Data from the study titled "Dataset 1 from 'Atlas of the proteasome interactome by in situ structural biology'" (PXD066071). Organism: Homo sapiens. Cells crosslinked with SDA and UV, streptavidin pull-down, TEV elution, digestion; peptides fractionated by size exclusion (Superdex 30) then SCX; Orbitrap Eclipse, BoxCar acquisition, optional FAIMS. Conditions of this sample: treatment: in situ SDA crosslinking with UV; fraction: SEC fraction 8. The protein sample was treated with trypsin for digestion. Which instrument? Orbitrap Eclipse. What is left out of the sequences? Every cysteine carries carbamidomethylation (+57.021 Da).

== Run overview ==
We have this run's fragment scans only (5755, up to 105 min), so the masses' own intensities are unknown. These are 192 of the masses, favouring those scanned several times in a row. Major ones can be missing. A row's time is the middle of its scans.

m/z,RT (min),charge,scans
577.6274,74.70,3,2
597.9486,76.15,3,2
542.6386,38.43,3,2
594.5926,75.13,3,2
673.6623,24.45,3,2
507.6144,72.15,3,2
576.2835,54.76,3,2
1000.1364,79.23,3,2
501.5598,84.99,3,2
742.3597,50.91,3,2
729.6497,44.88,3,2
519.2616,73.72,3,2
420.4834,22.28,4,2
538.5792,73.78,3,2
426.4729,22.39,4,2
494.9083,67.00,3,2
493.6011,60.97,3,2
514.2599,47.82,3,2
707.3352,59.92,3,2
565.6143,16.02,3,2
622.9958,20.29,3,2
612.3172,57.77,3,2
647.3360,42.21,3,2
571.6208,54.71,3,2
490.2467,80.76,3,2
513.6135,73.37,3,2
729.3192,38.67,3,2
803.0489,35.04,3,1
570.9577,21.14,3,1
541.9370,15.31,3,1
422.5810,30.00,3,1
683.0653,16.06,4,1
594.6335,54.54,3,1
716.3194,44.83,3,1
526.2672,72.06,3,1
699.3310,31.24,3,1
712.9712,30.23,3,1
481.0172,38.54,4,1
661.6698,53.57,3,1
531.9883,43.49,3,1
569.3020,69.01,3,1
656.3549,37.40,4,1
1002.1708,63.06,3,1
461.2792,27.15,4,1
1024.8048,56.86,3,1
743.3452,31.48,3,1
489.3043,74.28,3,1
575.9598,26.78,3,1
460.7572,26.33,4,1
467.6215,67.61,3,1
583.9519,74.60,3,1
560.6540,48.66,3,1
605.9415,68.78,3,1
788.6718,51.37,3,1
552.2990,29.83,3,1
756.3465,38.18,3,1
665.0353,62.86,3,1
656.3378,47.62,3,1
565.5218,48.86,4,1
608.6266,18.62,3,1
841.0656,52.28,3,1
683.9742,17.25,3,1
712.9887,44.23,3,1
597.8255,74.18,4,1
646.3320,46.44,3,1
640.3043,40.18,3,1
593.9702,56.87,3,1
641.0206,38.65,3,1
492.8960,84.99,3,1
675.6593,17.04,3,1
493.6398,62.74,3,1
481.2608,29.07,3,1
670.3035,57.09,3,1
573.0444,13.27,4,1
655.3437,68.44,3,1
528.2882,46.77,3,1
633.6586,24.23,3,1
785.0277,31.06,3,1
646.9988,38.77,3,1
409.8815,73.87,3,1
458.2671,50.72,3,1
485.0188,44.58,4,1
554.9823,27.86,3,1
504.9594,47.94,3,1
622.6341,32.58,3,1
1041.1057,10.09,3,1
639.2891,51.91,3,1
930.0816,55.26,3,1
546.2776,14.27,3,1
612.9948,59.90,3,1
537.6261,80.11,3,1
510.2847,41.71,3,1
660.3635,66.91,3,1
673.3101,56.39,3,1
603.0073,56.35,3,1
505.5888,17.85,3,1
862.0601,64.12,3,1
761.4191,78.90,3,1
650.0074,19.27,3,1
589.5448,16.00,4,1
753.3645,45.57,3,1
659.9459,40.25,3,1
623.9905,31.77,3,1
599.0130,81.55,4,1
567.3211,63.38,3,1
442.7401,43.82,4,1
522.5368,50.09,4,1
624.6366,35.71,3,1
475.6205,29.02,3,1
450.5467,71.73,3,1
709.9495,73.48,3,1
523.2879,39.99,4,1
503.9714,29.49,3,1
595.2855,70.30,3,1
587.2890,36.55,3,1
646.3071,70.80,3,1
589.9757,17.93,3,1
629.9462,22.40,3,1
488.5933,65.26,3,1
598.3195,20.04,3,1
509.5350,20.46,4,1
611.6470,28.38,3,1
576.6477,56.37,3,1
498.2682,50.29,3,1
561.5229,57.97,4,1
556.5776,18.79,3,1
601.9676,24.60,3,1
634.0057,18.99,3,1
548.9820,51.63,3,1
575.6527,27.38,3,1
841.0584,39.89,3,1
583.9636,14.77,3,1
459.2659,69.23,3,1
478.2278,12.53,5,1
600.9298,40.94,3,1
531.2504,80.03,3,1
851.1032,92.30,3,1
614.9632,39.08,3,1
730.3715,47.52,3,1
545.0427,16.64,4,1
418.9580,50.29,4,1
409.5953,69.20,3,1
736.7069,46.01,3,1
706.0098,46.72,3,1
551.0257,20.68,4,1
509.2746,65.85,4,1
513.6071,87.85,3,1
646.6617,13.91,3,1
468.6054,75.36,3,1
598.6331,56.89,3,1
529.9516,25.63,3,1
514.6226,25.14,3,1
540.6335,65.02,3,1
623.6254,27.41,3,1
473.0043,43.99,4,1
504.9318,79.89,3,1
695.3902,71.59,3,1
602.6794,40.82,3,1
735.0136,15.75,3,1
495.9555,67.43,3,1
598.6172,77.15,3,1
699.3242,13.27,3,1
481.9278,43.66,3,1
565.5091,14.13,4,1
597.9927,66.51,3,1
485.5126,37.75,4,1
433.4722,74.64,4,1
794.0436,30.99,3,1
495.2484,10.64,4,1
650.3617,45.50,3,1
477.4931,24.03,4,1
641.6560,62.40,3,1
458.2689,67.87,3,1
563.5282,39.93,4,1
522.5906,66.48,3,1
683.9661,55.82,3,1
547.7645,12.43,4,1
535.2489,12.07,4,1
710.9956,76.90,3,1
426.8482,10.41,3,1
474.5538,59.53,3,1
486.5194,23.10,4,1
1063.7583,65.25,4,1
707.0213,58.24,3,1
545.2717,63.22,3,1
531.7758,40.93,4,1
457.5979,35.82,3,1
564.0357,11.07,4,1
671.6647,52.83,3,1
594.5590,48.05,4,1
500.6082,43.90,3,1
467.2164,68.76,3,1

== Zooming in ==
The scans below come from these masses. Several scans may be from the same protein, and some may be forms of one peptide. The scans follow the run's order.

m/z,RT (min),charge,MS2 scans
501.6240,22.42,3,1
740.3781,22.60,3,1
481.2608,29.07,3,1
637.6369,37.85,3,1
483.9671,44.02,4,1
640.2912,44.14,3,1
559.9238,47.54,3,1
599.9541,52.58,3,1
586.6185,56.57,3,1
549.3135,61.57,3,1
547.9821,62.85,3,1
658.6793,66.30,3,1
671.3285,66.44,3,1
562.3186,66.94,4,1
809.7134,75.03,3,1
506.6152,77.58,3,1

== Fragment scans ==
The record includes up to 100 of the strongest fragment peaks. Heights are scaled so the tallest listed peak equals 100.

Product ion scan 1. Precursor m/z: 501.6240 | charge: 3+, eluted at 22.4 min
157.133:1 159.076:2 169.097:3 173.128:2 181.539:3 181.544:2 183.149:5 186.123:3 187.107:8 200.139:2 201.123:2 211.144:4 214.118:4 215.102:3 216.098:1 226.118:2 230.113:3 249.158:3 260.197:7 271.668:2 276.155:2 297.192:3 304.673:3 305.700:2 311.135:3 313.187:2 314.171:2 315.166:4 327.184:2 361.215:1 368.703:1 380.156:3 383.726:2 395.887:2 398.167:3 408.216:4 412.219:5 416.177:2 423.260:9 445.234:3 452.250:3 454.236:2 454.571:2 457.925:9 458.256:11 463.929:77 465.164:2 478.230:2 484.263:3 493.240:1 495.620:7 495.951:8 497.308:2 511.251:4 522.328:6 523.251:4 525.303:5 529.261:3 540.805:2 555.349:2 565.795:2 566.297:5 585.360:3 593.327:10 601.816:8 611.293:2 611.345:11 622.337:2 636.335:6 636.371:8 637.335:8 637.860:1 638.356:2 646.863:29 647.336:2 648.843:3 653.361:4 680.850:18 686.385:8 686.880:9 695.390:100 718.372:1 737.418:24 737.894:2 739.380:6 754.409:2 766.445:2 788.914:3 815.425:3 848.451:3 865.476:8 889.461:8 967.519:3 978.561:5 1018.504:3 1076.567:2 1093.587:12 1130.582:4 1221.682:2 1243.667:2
Labelled peaks: y2 +IK 260.197 | y3 +Y 423.260 | y4 +V 522.328 | y5 +N 636.371 | y6 +T 737.418 | y7 +Q 865.476 | y8 +I 978.561 | y9 +D 1093.587 | y10 +K 1221.682 | y10²⁺ 611.345 | y11²⁺ +A 646.863 | y12²⁺ +P 695.390 | y12³⁺ 463.929 | b2 +LP 211.144 | b5 +AKD 525.303 | b7 +IQ 766.445 | b7²⁺ 383.726 | b10²⁺ +TNV 540.805 | b11 +Y 1243.667 | b11²⁺ 622.337 | y7-NH3 848.451 | y9-NH3 1076.567 | y11-H2O²⁺ 637.860 | y11-NH3²⁺ 638.356 | y12-H2O²⁺ 686.385 | y12-NH3²⁺ 686.880 | a2 183.149 | a5 497.308 | p-H2O³⁺ 495.620 | p-NH3³⁺ 495.951 | int PA 169.097 | int NV-CO 186.123 | int AK 200.139 | int NV 214.118 | int TN 216.098 | int QT 230.113 | int PAK 297.192 | int AKD 315.166 | int PAKD 412.219 | int TNVY 478.230 | int PAKDIQ 653.361
Putative peptide: LPAKDIQTNVYIK (confidence 0.99)
From: 26S proteasome non-ATPase regulatory subunit 8 (PSMD8, P48556)

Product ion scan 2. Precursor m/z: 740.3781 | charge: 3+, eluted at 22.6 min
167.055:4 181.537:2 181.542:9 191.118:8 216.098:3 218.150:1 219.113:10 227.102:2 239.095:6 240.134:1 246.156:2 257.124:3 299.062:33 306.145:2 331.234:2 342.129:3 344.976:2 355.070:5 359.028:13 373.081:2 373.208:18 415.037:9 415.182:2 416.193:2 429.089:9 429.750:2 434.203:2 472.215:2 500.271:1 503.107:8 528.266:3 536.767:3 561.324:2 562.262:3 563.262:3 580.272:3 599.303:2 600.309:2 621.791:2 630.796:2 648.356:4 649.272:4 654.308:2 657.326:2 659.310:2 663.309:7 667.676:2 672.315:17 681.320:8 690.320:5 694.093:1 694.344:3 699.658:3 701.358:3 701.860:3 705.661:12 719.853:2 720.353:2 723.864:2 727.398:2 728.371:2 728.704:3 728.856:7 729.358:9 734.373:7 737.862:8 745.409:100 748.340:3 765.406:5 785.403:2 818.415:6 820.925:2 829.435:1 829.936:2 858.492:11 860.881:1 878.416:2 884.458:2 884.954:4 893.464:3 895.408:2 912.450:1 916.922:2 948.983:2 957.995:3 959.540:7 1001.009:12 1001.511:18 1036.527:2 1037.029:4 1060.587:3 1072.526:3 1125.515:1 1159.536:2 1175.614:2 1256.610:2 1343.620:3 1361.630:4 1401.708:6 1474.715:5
Labelled peaks: y2 +AK 218.150 | y3 +L 331.234 | y5 +TE 561.324 | y6 +S 648.356 | y7 +P 745.409 | y7²⁺ 373.208 | y8 +I 858.492 | y8²⁺ 429.750 | y9 +T 959.540 | y10 +T 1060.587 | y11 +D 1175.614 | y13 +PE 1401.708 | y13²⁺ 701.358 | y14²⁺ +K 765.406 | y15²⁺ +Q 829.435 | y16²⁺ +Q 893.464 | y18²⁺ +SQ 1001.009 | y18³⁺ 667.676 | y19²⁺ +A 1036.527 | b2 +FA 219.113 | b3 +S 306.145 | b4 +Q 434.203 | b5 +Q 562.262 | b6 +Q 690.320 | b7 +K 818.415 | b10 +PED 1159.536 | b10²⁺ 580.272 | b11²⁺ +T 630.796 | b12 +T 1361.630 | b12²⁺ 681.320 | b13 +I 1474.715 | b13²⁺ 737.862 | y7-H2O 727.398 | y15-NH3²⁺ 820.925 | y16-H2O²⁺ 884.458 | y16-NH3²⁺ 884.954 | y17-NH3²⁺ 948.983 | b4-H2O 416.193 | b6-H2O 672.315 | b11-H2O²⁺ 621.791 | b12-H2O 1343.620 | b13-H2O²⁺ 728.856 | a2 191.118 | p-H2O³⁺ 734.373 | int SQ 216.098 | int PE 227.102 | int QQ 257.124 | int PED 342.129 | int PSTE 415.182 | int SQQQ 472.215 | int PSTEL 528.266 | int PSTELA 599.303 | y13²⁺+i 701.860 | b13-H2O²⁺+i 729.358 | y15²⁺+i 829.936 | y18²⁺+i 1001.511 | y19²⁺+i 1037.029
Putative peptide: FASQQQKPEDTTIPSTELAK (confidence 0.99)
From: 26S proteasome non-ATPase regulatory subunit 8 (PSMD8, P48556)

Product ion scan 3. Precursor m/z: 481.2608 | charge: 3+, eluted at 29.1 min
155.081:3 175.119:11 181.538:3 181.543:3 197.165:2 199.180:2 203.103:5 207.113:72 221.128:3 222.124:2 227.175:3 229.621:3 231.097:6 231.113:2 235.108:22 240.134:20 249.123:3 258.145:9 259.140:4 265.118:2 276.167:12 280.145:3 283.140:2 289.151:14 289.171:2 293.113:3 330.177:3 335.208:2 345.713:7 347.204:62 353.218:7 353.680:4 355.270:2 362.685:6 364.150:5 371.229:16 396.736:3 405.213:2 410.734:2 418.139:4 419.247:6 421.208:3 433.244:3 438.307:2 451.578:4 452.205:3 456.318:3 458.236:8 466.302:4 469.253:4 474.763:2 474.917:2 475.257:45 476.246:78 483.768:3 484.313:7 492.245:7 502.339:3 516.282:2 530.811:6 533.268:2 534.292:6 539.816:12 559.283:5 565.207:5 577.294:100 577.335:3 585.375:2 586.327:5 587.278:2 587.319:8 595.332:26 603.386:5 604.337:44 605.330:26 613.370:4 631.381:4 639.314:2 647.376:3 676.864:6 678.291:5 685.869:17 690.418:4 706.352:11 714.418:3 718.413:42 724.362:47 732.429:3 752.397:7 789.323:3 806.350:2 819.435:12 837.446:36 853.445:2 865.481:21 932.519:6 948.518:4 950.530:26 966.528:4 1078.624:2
Labelled peaks: y1 +R 175.119 | y2 +T 276.167 | y3 +A 347.204 | y4 +E 476.246 | y5 +T 577.294 | y5²⁺ 289.151 | y6 +F 724.362 | y6²⁺ 362.685 | y7 +L 837.446 | y8 +I 950.530 | y9 +K 1078.624 | y9²⁺ 539.816 | y10²⁺ +E 604.337 | y11²⁺ +Y 685.869 | b2 +AY 235.108 | b3 +E 364.150 | b4 +K 492.245 | b5 +I 605.330 | b6 +L 718.413 | b7 +F 865.481 | b7²⁺ 433.244 | b8 +T 966.528 | b8²⁺ 483.768 | y2-NH3 259.140 | y3-NH3 330.177 | y4-H2O 458.236 | y4-H2O²⁺ 229.621 | y5-H2O 559.283 | y5-H2O²⁺ 280.145 | y6-H2O 706.352 | y6-H2O²⁺ 353.680 | y7-H2O 819.435 | y8-H2O 932.519 | y9-H2O²⁺ 530.811 | y10-H2O²⁺ 595.332 | y11-H2O²⁺ 676.864 | b5-H2O 587.319 | b8-H2O 948.518 | b8-H2O²⁺ 474.763 | a2 207.113 | a5 577.335 | a6 690.418 | p-H2O³⁺ 475.257 | int IL-CO 199.180 | int TE-CO 203.103 | int FT-CO 221.128 | int IL 227.175 | int TE 231.097 | int FT-H2O 231.113 | int EK-H2O 240.134 | int FT 249.123 | int EK 258.145 | int YE-CO 265.118 | int YE 293.113 | int EKI-H2O 353.218 | int KIL 355.270 | int EKI 371.229 | int YEK 421.208 | int EKIL 484.313 | int KILF 502.339 | int YEKI 534.292
Putative peptide: AYEKILFTEATR (confidence 0.99)
From: 26S proteasome non-ATPase regulatory subunit 8 (PSMD8, P48556)

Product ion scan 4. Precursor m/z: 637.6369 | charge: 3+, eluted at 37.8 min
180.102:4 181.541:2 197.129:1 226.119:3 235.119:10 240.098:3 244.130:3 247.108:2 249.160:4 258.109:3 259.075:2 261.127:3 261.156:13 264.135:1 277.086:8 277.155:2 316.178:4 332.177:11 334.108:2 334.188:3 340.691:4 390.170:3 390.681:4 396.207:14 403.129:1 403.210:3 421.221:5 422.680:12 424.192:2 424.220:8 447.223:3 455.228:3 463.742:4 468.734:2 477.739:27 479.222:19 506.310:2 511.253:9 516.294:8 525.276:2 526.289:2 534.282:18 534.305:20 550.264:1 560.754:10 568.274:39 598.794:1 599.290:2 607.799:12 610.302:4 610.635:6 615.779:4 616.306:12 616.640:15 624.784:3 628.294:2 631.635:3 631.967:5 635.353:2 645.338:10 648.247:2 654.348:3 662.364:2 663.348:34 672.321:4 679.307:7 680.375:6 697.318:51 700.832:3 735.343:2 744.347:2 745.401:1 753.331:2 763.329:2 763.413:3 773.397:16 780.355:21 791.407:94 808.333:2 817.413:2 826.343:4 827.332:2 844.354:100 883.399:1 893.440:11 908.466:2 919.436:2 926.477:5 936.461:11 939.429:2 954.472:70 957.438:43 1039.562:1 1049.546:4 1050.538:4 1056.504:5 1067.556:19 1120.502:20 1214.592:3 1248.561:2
Labelled peaks: y2 +NK 261.156 | y3 +Y 424.220 | y4 +S 511.253 | y5 +G 568.274 | y6 +E 697.318 | y7 +M[Oxidation] 844.354 | y7²⁺ 422.680 | y8 +L 957.438 | y8²⁺ 479.222 | y9 +Y 1120.502 | y9²⁺ 560.754 | y10 +Q 1248.561 | y10²⁺ 624.784 | b2 +HP 235.119 | b3 +V 334.188 | b4 +S 421.221 | b5 +L 534.305 | b6 +E 663.348 | b6²⁺ 332.177 | b7 +Q 791.407 | b7²⁺ 396.207 | b8 +Y 954.472 | b8²⁺ 477.739 | b9 +L 1067.556 | b9²⁺ 534.282 | b10 +M[Oxidation] 1214.592 | b10²⁺ 607.799 | b11²⁺ +E 672.321 | b12²⁺ +G 700.832 | b13²⁺ +S 744.347 | y2-NH3 244.130 | y5-H2O 550.264 | y6-H2O 679.307 | y7-H2O 826.343 | y7-NH3 827.332 | y7-CH4SO²⁺ 390.681 | y8-CH4SO 893.440 | y8-H2O 939.429 | y8-CH4SO²⁺ 447.223 | y9-CH4SO 1056.504 | y10-H2O²⁺ 615.779 | y13-H2O²⁺ 780.355 | b3-H2O 316.178 | b4-H2O 403.210 | b5-H2O 516.294 | b6-H2O 645.338 | b7-H2O 773.397 | b8-H2O 936.461 | b8-H2O²⁺ 468.734 | b9-H2O 1049.546 | b9-NH3 1050.538 | b9-H2O²⁺ 525.276 | b10-H2O²⁺ 598.794 | b10-NH3²⁺ 599.290 | b13-H2O²⁺ 735.343 | a5 506.310 | a6 635.353 | a7 763.413 | a8 926.477 | a9 1039.562 | p-CH4SO³⁺ 616.306 | p-H2O³⁺ 631.635 | p-NH3³⁺ 631.967 | int PV 197.129 | int EQ-H2O 240.098 | int YL-CO 249.160 | int EQ 258.109 | int M[Oxidation]E-H2O 259.075 | int LM[Oxidation] 261.127 | int M[Oxidation]E 277.086 | int YL 277.155 | int M[Oxidation]EG 334.108 | int LM[Oxidation]E 390.170 | int YLM[Oxidation] 424.192 | int PVSLE 526.289 | int PVSLEQ 654.348 | p-CH4SO³⁺+i 616.640
Putative peptide: HPVSLEQYLM[Oxidation]EGSYNK (confidence 0.99)
From: 26S proteasome non-ATPase regulatory subunit 8 (PSMD8, P48556)

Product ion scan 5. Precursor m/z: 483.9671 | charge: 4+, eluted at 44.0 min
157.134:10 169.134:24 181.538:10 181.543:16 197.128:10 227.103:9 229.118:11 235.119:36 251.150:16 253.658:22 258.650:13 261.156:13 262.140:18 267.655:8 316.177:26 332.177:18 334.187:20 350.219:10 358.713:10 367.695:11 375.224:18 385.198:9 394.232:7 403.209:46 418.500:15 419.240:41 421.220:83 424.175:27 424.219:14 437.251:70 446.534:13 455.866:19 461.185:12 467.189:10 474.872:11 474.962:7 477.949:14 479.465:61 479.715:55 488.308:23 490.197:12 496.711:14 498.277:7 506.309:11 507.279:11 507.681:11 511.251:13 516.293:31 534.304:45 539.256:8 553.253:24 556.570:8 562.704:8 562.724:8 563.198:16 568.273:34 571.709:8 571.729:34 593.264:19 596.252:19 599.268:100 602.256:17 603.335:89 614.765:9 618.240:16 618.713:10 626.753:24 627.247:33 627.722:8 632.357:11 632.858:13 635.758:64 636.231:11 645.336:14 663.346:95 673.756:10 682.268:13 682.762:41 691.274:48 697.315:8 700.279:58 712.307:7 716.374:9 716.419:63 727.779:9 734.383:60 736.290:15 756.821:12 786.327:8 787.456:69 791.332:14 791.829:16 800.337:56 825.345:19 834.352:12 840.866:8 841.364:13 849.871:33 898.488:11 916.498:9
Labelled peaks: none
Putative peptide: no peptide assigned

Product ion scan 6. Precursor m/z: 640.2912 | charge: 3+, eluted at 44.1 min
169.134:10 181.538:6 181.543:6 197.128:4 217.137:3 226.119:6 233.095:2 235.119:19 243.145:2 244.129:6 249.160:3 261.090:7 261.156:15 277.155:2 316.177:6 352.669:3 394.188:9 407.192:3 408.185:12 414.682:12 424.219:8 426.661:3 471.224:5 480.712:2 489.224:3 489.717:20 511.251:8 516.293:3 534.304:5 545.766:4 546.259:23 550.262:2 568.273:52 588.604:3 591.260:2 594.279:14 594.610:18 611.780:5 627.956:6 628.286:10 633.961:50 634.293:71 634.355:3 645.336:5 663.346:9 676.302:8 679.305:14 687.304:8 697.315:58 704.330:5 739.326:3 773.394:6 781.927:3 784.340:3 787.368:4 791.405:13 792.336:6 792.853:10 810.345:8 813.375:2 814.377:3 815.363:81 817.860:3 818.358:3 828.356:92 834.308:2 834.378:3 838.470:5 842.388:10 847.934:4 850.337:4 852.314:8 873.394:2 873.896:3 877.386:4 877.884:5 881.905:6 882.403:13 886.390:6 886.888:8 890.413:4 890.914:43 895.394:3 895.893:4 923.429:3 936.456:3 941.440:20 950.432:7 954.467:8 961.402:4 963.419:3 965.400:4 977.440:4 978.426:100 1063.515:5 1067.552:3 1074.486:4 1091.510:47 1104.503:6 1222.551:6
Relative to scan 4, the neutral mass is about 7.96 Da heavier. The peaks in common include that scan's b2, b5, y2, y3, y4, y5 and y6. Moved by the same mass, divided by the ion's charge: scan 4's b10 to 1222.551, b10²⁺ to 611.780, b11²⁺ to 676.302.
Labelled peaks: y2 +NK 261.156 | y3 +Y 424.219 | y4 +S 511.251 | y5 +G 568.273 | y6 +E 697.315 | y7 +M 828.356 | y7²⁺ 414.682 | y8 +L 941.440 | y8²⁺ 471.224 | y9 +Y 1104.503 | b2 +HP 235.119 | b5 +VSL 534.304 | b6 +E[Cation:Al] 687.304 | b7 +Q 815.363 | b7²⁺ 408.185 | b8 +Y 978.426 | b8²⁺ 489.717 | b9 +L 1091.510 | b9²⁺ 546.259 | b10 +M 1222.551 | b10²⁺ 611.780 | b11²⁺ +E 676.302 | b15²⁺ 886.888 | y2-H2O 243.145 | y2-NH3 244.129 | y3-NH3 407.192 | y5-H2O 550.262 | y6-H2O 679.305 | y7-H2O 810.345 | y8-H2O 923.429 | y13-H2O²⁺ 784.340 | y15-H2O²⁺ 882.403 | b3-H2O 316.177 | b5-H2O 516.293 | b8-NH3 961.402 | b8-H2O²⁺ 480.712 | b9-NH3 1074.486 | b13-H2O²⁺ 739.326 | a7 787.368 | a8 950.432 | a9 1063.515 | p-H2O³⁺ 634.293 | int PV-CO 169.134 | int PV 197.128 | int ME-CO 233.095 | int YL-CO 249.160 | int ME 261.090 | int YL 277.155
Putative peptide: HPVSLEQYLMEGSYNK plus an aluminium ion in place of three protons (+23.958 Da), site not determined (confidence 0.90)
From: 26S proteasome non-ATPase regulatory subunit 8 (PSMD8, P48556)

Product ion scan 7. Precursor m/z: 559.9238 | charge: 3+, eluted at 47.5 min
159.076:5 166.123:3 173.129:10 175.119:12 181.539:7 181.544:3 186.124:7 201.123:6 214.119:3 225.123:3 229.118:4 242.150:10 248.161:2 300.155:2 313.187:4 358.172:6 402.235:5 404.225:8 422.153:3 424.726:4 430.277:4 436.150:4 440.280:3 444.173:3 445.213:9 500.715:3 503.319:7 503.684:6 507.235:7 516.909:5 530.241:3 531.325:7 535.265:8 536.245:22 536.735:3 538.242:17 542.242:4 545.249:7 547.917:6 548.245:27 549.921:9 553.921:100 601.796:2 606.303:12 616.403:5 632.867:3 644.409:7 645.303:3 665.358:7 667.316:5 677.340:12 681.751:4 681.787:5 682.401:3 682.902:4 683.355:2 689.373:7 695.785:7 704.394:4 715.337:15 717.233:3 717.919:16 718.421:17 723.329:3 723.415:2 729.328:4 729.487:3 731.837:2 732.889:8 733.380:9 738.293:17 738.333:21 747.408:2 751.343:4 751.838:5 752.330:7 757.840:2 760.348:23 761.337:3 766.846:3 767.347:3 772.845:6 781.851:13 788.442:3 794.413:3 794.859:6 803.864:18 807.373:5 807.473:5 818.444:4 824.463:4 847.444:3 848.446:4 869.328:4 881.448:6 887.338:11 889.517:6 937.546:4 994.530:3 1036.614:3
Labelled peaks: none
Putative peptide: none found

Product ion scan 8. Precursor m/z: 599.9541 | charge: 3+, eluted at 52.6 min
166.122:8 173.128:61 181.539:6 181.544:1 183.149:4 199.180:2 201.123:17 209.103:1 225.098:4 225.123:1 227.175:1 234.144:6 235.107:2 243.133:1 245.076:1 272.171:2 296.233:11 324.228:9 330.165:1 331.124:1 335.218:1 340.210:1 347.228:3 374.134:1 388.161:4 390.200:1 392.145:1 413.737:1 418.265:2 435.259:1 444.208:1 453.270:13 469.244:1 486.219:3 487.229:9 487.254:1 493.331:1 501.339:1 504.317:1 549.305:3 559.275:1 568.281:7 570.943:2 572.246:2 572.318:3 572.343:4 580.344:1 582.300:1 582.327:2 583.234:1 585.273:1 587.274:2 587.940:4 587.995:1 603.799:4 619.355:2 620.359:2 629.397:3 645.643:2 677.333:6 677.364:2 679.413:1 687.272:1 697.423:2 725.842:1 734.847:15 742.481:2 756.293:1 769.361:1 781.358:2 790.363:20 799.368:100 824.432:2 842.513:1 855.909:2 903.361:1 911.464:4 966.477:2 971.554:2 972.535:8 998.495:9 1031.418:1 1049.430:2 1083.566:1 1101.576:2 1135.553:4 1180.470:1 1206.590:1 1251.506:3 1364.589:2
Labelled peaks: y2 +SK 234.144 | y3 +L 347.228 | y4 +A 418.265 | y5 +M 549.305 | y6 +Q 677.364 | y7 +F 824.432 | y8 +S 911.464 | y9 +S 998.495 | y10 +H 1135.553 | y10²⁺ 568.281 | y11 +A 1206.590 | y11²⁺ 603.799 | y12²⁺ +F 677.333 | y13²⁺ +D 734.847 | y14²⁺ +E 799.368 | y15²⁺ +I 855.909 | y15³⁺ 570.943 | b2 +SI 201.123 | b3 +E 330.165 | y10-H2O²⁺ 559.275 | y13-H2O²⁺ 725.842 | y14-H2O²⁺ 790.363 | a2 173.128 | int AH 209.103 | int HS 225.098 | int IE-H2O 225.123 | int SF 235.107 | int IE 243.133 | int ED 245.076 | int EDF-H2O 374.134 | int EDF 392.145
Putative peptide: SIEDFAHSSFQMALSK (confidence 0.99)
From: Isocitrate dehydrogenase [NADP] cytoplasmic (IDH1, O75874)

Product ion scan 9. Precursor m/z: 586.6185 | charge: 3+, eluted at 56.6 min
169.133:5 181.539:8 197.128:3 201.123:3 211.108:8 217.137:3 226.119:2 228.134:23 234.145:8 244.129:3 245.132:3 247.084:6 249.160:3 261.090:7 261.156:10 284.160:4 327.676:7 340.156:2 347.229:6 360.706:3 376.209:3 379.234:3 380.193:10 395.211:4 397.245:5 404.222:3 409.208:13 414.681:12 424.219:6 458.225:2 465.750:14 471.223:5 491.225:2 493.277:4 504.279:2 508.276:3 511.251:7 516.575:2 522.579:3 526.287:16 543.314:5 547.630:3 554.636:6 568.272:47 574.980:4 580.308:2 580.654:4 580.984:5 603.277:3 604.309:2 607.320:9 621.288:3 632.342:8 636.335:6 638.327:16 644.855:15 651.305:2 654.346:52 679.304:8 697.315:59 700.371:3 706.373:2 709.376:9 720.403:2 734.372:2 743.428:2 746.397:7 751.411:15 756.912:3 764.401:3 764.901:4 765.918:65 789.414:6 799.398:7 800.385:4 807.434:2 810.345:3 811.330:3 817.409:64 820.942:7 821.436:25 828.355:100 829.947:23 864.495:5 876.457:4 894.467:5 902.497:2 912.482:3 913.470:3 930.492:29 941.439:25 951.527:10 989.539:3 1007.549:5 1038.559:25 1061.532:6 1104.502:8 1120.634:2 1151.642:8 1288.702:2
Compared with scan 4, the neutral mass is about 153.06 Da lighter. The peaks in common include that scan's y2, y3, y4, y5 and y6. Shifted by that mass: that scan's b10 to 1061.532 (b9 here).
Labelled peaks: y2 +NK 261.156 | y3 +Y 424.219 | y4 +S 511.251 | y5 +G 568.272 | y6 +E 697.315 | y7 +M 828.355 | y7²⁺ 414.681 | y8 +L 941.439 | y8²⁺ 471.223 | y9 +Y 1104.502 | b2 +PV 197.128 | b3 +S 284.160 | b4 +L 397.245 | b5 +E 526.287 | b6 +Q 654.346 | b7 +Y 817.409 | b8 +L 930.492 | b9 +M 1061.532 | y2-NH3 244.129 | y6-H2O 679.304 | y6-H2O²⁺ 340.156 | y7-H2O 810.345 | y7-NH3 811.330 | b4-H2O 379.234 | b5-H2O 508.276 | b6-H2O 636.335 | b7-H2O 799.398 | b7-NH3 800.385 | b8-H2O 912.482 | b8-NH3 913.470 | a2 169.133 | a7 789.414 | a8 902.497 | int SL 201.123 | int LM-CO 217.137 | int LM 245.132 | int ME 261.090 | int SLEQ 458.225
Putative peptide: PVSLEQYLMEGSYNK (confidence 0.99)
From: 26S proteasome non-ATPase regulatory subunit 8 (PSMD8, P48556)

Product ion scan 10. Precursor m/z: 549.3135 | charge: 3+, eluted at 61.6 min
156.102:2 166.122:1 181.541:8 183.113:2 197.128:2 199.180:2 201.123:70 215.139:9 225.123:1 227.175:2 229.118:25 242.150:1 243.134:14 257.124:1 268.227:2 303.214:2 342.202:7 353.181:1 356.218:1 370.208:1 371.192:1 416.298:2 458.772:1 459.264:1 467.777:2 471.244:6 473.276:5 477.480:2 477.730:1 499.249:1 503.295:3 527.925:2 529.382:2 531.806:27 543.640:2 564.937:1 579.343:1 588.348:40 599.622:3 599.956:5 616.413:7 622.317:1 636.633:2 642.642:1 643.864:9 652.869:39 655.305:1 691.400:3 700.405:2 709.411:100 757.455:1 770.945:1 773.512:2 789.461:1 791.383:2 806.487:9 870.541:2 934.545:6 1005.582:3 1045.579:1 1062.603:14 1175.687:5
Labelled peaks: y2 +RK 303.214 | y3 +L 416.298 | y4 +I 529.382 | y5 +S 616.413 | y6 +W[Trp->Kynurenin] 806.487 | y7 +Q 934.545 | y7²⁺ 467.777 | y8 +A 1005.582 | y8²⁺ 503.295 | y9 +G 1062.603 | y9²⁺ 531.806 | y10 +I 1175.687 | y10²⁺ 588.348 | y11²⁺ +E 652.869 | y12²⁺ +L 709.411 | y12³⁺ 473.276 | b2 +DI 229.118 | b3 +L 342.202 | b4 +E 471.244 | y6-NH3 789.461 | y7-H2O²⁺ 458.772 | y7-NH3²⁺ 459.264 | y9-NH3 1045.579 | y10-H2O²⁺ 579.343 | y11-H2O²⁺ 643.864 | y12-H2O²⁺ 700.405 | a2 201.123 | p-NH3³⁺ 543.640 | int IL-CO 199.180 | int LE-CO 215.139 | int LE-H2O 225.123 | int IL 227.175 | int IGA 242.150 | int LE 243.134 | int GAQ 257.124 | int ILE 356.218 | int IGAQ 370.208 | int EIGA 371.192
Putative peptide: DILEIGAQW[Trp->Kynurenin]SILRK (confidence 0.90)
From: 26S proteasome non-ATPase regulatory subunit 8 (PSMD8, P48556)

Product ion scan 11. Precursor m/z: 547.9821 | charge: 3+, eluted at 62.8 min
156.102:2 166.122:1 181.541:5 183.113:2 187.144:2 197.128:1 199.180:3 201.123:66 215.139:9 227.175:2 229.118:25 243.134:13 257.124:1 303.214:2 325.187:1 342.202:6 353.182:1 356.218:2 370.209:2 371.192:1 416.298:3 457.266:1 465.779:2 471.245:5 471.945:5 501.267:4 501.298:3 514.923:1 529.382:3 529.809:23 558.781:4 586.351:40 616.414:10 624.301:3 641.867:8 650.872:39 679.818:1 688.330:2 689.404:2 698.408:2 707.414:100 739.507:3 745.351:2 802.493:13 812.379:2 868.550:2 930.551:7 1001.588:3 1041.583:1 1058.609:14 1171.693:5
Relative to scan 10, the neutral mass is about 3.99 Da lighter. The peaks in common include that scan's b2, b3, b4, y2, y3, y4 and y5. Moved by the same mass, divided by the ion's charge: that scan's y6 to 802.493, y7 to 930.551, y7²⁺ to 465.779, y8 to 1001.588, y8²⁺ to 501.298.
Labelled peaks: y2 +RK 303.214 | y3 +L 416.298 | y4 +I 529.382 | y5 +S 616.414 | y6 +W 802.493 | y7 +Q 930.551 | y7²⁺ 465.779 | y8 +A 1001.588 | y8²⁺ 501.298 | y9 +G 1058.609 | y9²⁺ 529.809 | y10 +I 1171.693 | y10²⁺ 586.351 | y11²⁺ +E 650.872 | y12²⁺ +L 707.414 | y12³⁺ 471.945 | b2 +DI 229.118 | b3 +L 342.202 | b4 +E 471.245 | y7-NH3²⁺ 457.266 | y9-NH3 1041.583 | y11-H2O²⁺ 641.867 | y12-H2O²⁺ 698.408 | a2 201.123 | int IL-CO 199.180 | int LE-CO 215.139 | int IL 227.175 | int LE 243.134 | int GAQ 257.124 | int ILE 356.218 | int IGAQ 370.209 | int EIGA 371.192
Putative peptide: DILEIGAQWSILRK (confidence 0.99)
From: 26S proteasome non-ATPase regulatory subunit 8 (PSMD8, P48556)

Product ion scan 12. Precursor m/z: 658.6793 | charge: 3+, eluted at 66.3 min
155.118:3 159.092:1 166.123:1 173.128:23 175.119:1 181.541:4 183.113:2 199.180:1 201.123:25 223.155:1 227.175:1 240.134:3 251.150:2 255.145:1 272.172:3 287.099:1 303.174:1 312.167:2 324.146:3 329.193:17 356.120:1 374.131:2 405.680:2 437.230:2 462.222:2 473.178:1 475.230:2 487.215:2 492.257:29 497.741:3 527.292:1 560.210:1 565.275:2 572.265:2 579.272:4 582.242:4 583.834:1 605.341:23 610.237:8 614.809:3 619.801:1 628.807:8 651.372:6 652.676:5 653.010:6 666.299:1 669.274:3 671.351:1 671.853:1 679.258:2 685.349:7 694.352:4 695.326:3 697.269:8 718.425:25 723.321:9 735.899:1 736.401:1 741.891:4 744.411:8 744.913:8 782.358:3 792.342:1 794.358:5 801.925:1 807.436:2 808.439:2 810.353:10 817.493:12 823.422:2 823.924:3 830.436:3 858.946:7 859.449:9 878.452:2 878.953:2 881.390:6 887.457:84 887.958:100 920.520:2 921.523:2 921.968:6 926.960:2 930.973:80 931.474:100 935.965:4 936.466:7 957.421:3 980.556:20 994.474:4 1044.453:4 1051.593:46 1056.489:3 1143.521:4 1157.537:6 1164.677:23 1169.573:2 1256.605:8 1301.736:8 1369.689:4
Labelled peaks: y1 +R 175.119 | y2 +P 272.172 | y3 +G 329.193 | y4 +Y 492.257 | y5 +L 605.341 | y5²⁺ 303.174 | y6 +L 718.425 | y7 +V 817.493 | y8 +Y 980.556 | y9 +A 1051.593 | y10 +I 1164.677 | y11 +H 1301.736 | y11²⁺ 651.372 | y12²⁺ +W 744.411 | y13²⁺ +D 801.925 | y14²⁺ +G 830.436 | y15²⁺ +G 858.946 | y16²⁺ +G 887.457 | y17²⁺ +S 930.973 | b2 +LS 201.123 | b6 487.215 | b8 +WH 810.353 | b8²⁺ 405.680 | b9²⁺ +I 462.222 | b10 +A 994.474 | b10²⁺ 497.741 | b11 +Y 1157.537 | b11²⁺ 579.272 | b12 +V 1256.605 | b12²⁺ 628.807 | b13 +L 1369.689 | b13²⁺ 685.349 | b14²⁺ +L 741.891 | b15²⁺ +Y 823.422 | y2-NH3 255.145 | y3-NH3 312.167 | y4-NH3 475.230 | y12-NH3²⁺ 735.899 | y16-H2O²⁺ 878.452 | y17-H2O²⁺ 921.968 | b2-H2O 183.113 | b3-H2O 240.134 | b8-H2O 792.342 | b12-H2O²⁺ 619.801 | a2 173.128 | a8 782.358 | p-H2O³⁺ 652.676 | p-NH3³⁺ 653.010 | int LL-CO 199.180 | int HI-CO 223.155 | int LL 227.175 | int HI 251.150 | int GGGD 287.099 | int WH 324.146 | int WHI 437.230 | imm W 159.092 | y12-NH3²⁺+i 736.401 | y12²⁺+i 744.913 | b15²⁺+i 823.924 | y15²⁺+i 859.449 | y16-H2O²⁺+i 878.953 | y16²⁺+i 887.958 | y17²⁺+i 931.474
Putative peptide: LSGGGDWHIAYVLLYGPR (confidence 0.99)
From: Ubiquitin carboxyl-terminal hydrolase 14 (USP14, P54578)

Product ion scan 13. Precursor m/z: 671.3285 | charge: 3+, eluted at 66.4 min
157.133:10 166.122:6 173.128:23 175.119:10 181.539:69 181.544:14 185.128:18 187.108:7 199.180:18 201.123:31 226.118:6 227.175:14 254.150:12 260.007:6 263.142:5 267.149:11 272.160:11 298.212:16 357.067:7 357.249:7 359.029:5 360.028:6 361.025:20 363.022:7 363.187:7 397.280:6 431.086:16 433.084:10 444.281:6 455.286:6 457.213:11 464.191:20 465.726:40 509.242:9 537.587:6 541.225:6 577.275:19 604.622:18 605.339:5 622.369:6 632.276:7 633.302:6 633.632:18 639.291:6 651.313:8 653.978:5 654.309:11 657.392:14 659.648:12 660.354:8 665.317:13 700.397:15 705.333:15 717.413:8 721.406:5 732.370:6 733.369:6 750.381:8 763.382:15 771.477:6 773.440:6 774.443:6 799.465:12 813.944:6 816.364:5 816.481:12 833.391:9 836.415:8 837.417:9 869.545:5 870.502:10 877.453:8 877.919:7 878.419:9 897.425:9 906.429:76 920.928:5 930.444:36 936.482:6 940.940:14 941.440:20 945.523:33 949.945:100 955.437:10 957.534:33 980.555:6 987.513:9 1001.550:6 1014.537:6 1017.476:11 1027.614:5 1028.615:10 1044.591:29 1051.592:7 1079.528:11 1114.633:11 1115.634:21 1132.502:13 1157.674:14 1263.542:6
Labelled peaks: y1 +R 175.119 | y5 605.339 | y8 +YVL 980.555 | y9 +A 1051.592 | y15²⁺ 877.919 | y16²⁺ +G 906.429 | y16³⁺ 604.622 | y17²⁺ +S 949.945 | y17³⁺ 633.632 | b2 +LS 201.123 | y16-H2O²⁺ 897.425 | y17-H2O²⁺ 940.940 | y17-NH3²⁺ 941.440 | b15-H2O²⁺ 833.391 | a2 173.128 | p-H2O³⁺ 665.317 | y15²⁺+i 878.419
Putative peptide: LSGGGDWHIAYVLLYGPR, carrying a calcium ion in place of two protons (+37.947 Da) at an undetermined site (confidence 0.40)
From: Ubiquitin carboxyl-terminal hydrolase 14 (USP14, P54578), if the peptide is right

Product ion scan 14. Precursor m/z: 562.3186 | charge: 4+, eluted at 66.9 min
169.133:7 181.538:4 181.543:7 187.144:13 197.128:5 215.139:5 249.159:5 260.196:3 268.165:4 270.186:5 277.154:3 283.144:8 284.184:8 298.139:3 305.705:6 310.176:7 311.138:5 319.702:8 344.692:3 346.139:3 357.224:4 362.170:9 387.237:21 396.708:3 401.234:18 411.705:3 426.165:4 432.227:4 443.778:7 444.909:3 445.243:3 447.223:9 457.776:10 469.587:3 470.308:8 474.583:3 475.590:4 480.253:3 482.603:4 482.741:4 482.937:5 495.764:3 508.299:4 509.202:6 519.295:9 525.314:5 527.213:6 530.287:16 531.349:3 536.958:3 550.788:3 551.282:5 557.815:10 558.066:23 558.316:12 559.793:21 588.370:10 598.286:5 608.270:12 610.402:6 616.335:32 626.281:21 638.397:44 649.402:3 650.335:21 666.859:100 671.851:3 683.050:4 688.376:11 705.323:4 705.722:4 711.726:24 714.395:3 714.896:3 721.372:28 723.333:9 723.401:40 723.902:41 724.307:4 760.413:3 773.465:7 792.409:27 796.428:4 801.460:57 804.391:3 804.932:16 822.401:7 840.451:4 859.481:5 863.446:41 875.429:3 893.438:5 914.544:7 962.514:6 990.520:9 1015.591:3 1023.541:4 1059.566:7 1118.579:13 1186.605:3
Labelled peaks: y2 +YK 310.176 | y5 +RFF 760.413 | y6 +V 859.481 | y7 +M 990.520 | y7²⁺ 495.764 | y8 +Q 1118.579 | y8²⁺ 559.793 | y9²⁺ +I 616.335 | y10²⁺ +T 666.859 | y10³⁺ 444.909 | y11²⁺ +L 723.401 | y11³⁺ 482.603 | y12²⁺ +Y 804.932 | y12³⁺ 536.958 | y13²⁺ +A 840.451 | y17³⁺ 711.726 | b3 +ISR 357.224 | b4 +L 470.308 | b5²⁺ +P 284.184 | b6 +A 638.397 | b6²⁺ 319.702 | b7 +Y 801.460 | b7²⁺ 401.234 | b8 +L 914.544 | b8²⁺ 457.776 | b9 +T 1015.591 | b9²⁺ 508.299 | y8-NH3²⁺ 551.282 | y11-H2O²⁺ 714.395 | a6 610.402 | a7 773.465 | p-H2O⁴⁺ 557.815 | p-NH3⁴⁺ 558.066 | int LT-CO 187.144 | int LT-H2O 197.128 | int LT 215.139 | int YL-CO 249.159 | int YL 277.154 | int FY-CO 283.144 | int FY 311.138 | int LPAY 445.243 | y11³⁺+i 482.937 | p-NH3⁴⁺+i 558.316 | y11-H2O²⁺+i 714.896 | y11²⁺+i 723.902
Putative peptide: ISRLPAYLTIQMVRFFYK (confidence 0.99)
From: Ubiquitin carboxyl-terminal hydrolase 14 (USP14, P54578)

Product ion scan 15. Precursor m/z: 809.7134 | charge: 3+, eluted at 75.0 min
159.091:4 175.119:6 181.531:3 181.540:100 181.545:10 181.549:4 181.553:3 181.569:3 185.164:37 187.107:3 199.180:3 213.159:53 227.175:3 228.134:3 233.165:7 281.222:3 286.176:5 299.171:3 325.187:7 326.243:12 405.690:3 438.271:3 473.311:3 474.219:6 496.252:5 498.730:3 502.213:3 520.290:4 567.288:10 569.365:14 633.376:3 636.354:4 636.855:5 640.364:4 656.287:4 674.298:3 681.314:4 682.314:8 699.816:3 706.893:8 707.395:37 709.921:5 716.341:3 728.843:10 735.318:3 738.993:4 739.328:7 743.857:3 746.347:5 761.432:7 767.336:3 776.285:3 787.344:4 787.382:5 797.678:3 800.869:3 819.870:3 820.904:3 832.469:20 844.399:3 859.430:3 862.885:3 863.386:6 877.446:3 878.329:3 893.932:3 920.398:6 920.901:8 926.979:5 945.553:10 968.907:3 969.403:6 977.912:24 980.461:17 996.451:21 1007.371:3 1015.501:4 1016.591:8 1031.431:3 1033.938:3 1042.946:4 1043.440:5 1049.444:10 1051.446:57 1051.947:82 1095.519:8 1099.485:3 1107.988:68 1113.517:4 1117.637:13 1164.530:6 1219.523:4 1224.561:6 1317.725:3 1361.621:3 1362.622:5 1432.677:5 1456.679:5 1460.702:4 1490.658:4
Labelled peaks: y1 +R 175.119 | y4 +SSF 496.252 | y5 +A 567.288 | y6 +D 682.314 | y7²⁺ +Q 405.690 | y8 +W 996.451 | y8²⁺ 498.730 | y9 +V 1095.519 | y10 +E 1224.561 | y11 +H 1361.621 | y11²⁺ 681.314 | y12 +E 1490.658 | y14²⁺ +SF 862.885 | y15²⁺ +D 920.398 | y16²⁺ +D 977.912 | y17²⁺ +F 1051.446 | y18²⁺ +I 1107.988 | y18³⁺ 738.993 | y19²⁺ +L 1164.530 | b2 +VL 213.159 | b3 +I 326.243 | b4 +F 473.311 | b12²⁺ 716.341 | y16-H2O²⁺ 968.907 | y16-NH3²⁺ 969.403 | a2 185.164 | imm W 159.091 | y18³⁺+i 739.328 | y15²⁺+i 920.901 | y17²⁺+i 1051.947 | y11+i 1362.622
Putative peptide: VLIFDDSFEHEVWQDASSFR (confidence 0.99)
From: Aspartyl/asparaginyl beta-hydroxylase (ASPH, Q12797)

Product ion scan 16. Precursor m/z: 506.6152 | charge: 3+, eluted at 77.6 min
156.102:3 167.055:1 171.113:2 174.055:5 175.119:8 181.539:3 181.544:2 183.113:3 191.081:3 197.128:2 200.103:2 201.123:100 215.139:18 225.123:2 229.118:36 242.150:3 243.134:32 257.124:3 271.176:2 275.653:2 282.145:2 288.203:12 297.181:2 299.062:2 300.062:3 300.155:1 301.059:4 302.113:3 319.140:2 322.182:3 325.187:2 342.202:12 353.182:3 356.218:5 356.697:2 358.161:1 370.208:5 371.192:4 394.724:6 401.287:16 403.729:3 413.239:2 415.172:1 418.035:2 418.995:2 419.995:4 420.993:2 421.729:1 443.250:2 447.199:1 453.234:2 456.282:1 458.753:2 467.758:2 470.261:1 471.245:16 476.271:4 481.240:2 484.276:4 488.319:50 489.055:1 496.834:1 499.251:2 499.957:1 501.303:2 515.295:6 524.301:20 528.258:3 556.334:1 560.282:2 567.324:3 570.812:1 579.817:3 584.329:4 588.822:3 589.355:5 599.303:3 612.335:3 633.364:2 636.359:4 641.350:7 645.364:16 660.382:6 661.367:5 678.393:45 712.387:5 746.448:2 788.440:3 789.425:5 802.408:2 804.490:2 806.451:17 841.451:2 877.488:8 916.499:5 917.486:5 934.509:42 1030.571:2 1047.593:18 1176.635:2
Against scan 10, this peptide measures about 128.09 Da lighter. The peaks in common include that scan's b2, b3 and b4. Moved by the same mass: that scan's y2 to 175.119 (y1 here), y3 to 288.203 (y2 here), y4 to 401.287 (y3 here), y5 to 488.319 (y4 here), y6 to 678.393 (y5 here).
Labelled peaks: y1 +R 175.119 | y2 +L 288.203 | y3 +I 401.287 | y4 +S 488.319 | y5 +W[Trp->Kynurenin] 678.393 | y6 +Q 806.451 | y6²⁺ 403.729 | y7 +A 877.488 | y8 +G 934.509 | y8²⁺ 467.758 | y9 +I 1047.593 | y9²⁺ 524.301 | y10 +E 1176.635 | y10²⁺ 588.822 | y11²⁺ +L 645.364 | b2 +DI 229.118 | b3 +L 342.202 | b4 +E 471.245 | b5 +I 584.329 | b6 +G 641.350 | b7 +A 712.387 | y2-NH3 271.176 | y5-H2O 660.382 | y5-NH3 661.367 | y6-H2O 788.440 | y6-NH3 789.425 | y6-H2O²⁺ 394.724 | y8-H2O 916.499 | y8-NH3 917.486 | y8-H2O²⁺ 458.753 | y9-NH3 1030.571 | y9-H2O²⁺ 515.295 | y10-H2O²⁺ 579.817 | y11-H2O²⁺ 636.359 | b4-H2O 453.234 | a2 201.123 | a4 443.250 | a5 556.334 | int IG 171.113 | int AQ 200.103 | int LE-CO 215.139 | int LE-H2O 225.123 | int IGA 242.150 | int LE 243.134 | int GAQ 257.124 | int EIG-H2O 282.145 | int EIG 300.155 | int QW[Trp->Kynurenin] 319.140 | int ILE 356.218 | int IGAQ 370.208 | int EIGA 371.192 | int LEIG 413.239 | int GAQW[Trp->Kynurenin] 447.199
Putative peptide: DILEIGAQW[Trp->Kynurenin]SILR (confidence 0.90)
From: 26S proteasome non-ATPase regulatory subunit 8 (PSMD8, P48556)

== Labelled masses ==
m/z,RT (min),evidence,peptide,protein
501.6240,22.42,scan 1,LPAKDIQTNVYIK,PSMD8
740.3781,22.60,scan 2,FASQQQKPEDTTIPSTELAK,PSMD8
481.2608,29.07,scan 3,AYEKILFTEATR,PSMD8
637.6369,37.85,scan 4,HPVSLEQYLM[Oxidation]EGSYNK,PSMD8
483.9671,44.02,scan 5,unassigned,-
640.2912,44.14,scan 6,HPVSLEQYLMEGSYNK with an aluminium ion in place of three protons (+23.958 Da) (unlocalised),PSMD8
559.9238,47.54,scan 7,unassigned,-
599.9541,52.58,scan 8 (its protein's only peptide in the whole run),SIEDFAHSSFQMALSK,IDH1 (rests on one peptide)
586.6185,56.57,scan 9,PVSLEQYLMEGSYNK,PSMD8
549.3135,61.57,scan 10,DILEIGAQW[Trp->Kynurenin]SILRK,PSMD8
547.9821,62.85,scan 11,DILEIGAQWSILRK,PSMD8
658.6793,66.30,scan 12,LSGGGDWHIAYVLLYGPR,USP14
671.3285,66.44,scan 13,"LSGGGDWHIAYVLLYGPR and a calcium ion in place of two protons (+37.947 Da), position not fixed by the fragments (only a guess)","USP14, if the peptide is right"
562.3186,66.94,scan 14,ISRLPAYLTIQMVRFFYK,USP14
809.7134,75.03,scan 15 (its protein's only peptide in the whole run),VLIFDDSFEHEVWQDASSFR,ASPH (rests on one peptide)
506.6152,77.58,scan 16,DILEIGAQW[Trp->Kynurenin]SILR,PSMD8

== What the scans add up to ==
- Scans 1, 2, 3, 4, 6, 9, 10, 11 and 16: 7 peptides of 26S proteasome non-ATPase regulatory subunit 8 (PSMD8, P48556). These scans cover residues 146-159, 215-243, 278-289 and 318-337 of its 350 residues.
- Scans 12 and 14: 2 peptides of Ubiquitin carboxyl-terminal hydrolase 14 (USP14, P54578). These scans cover residues 317-334 and 466-483 of its 494 residues. Scan 13 may belong here too.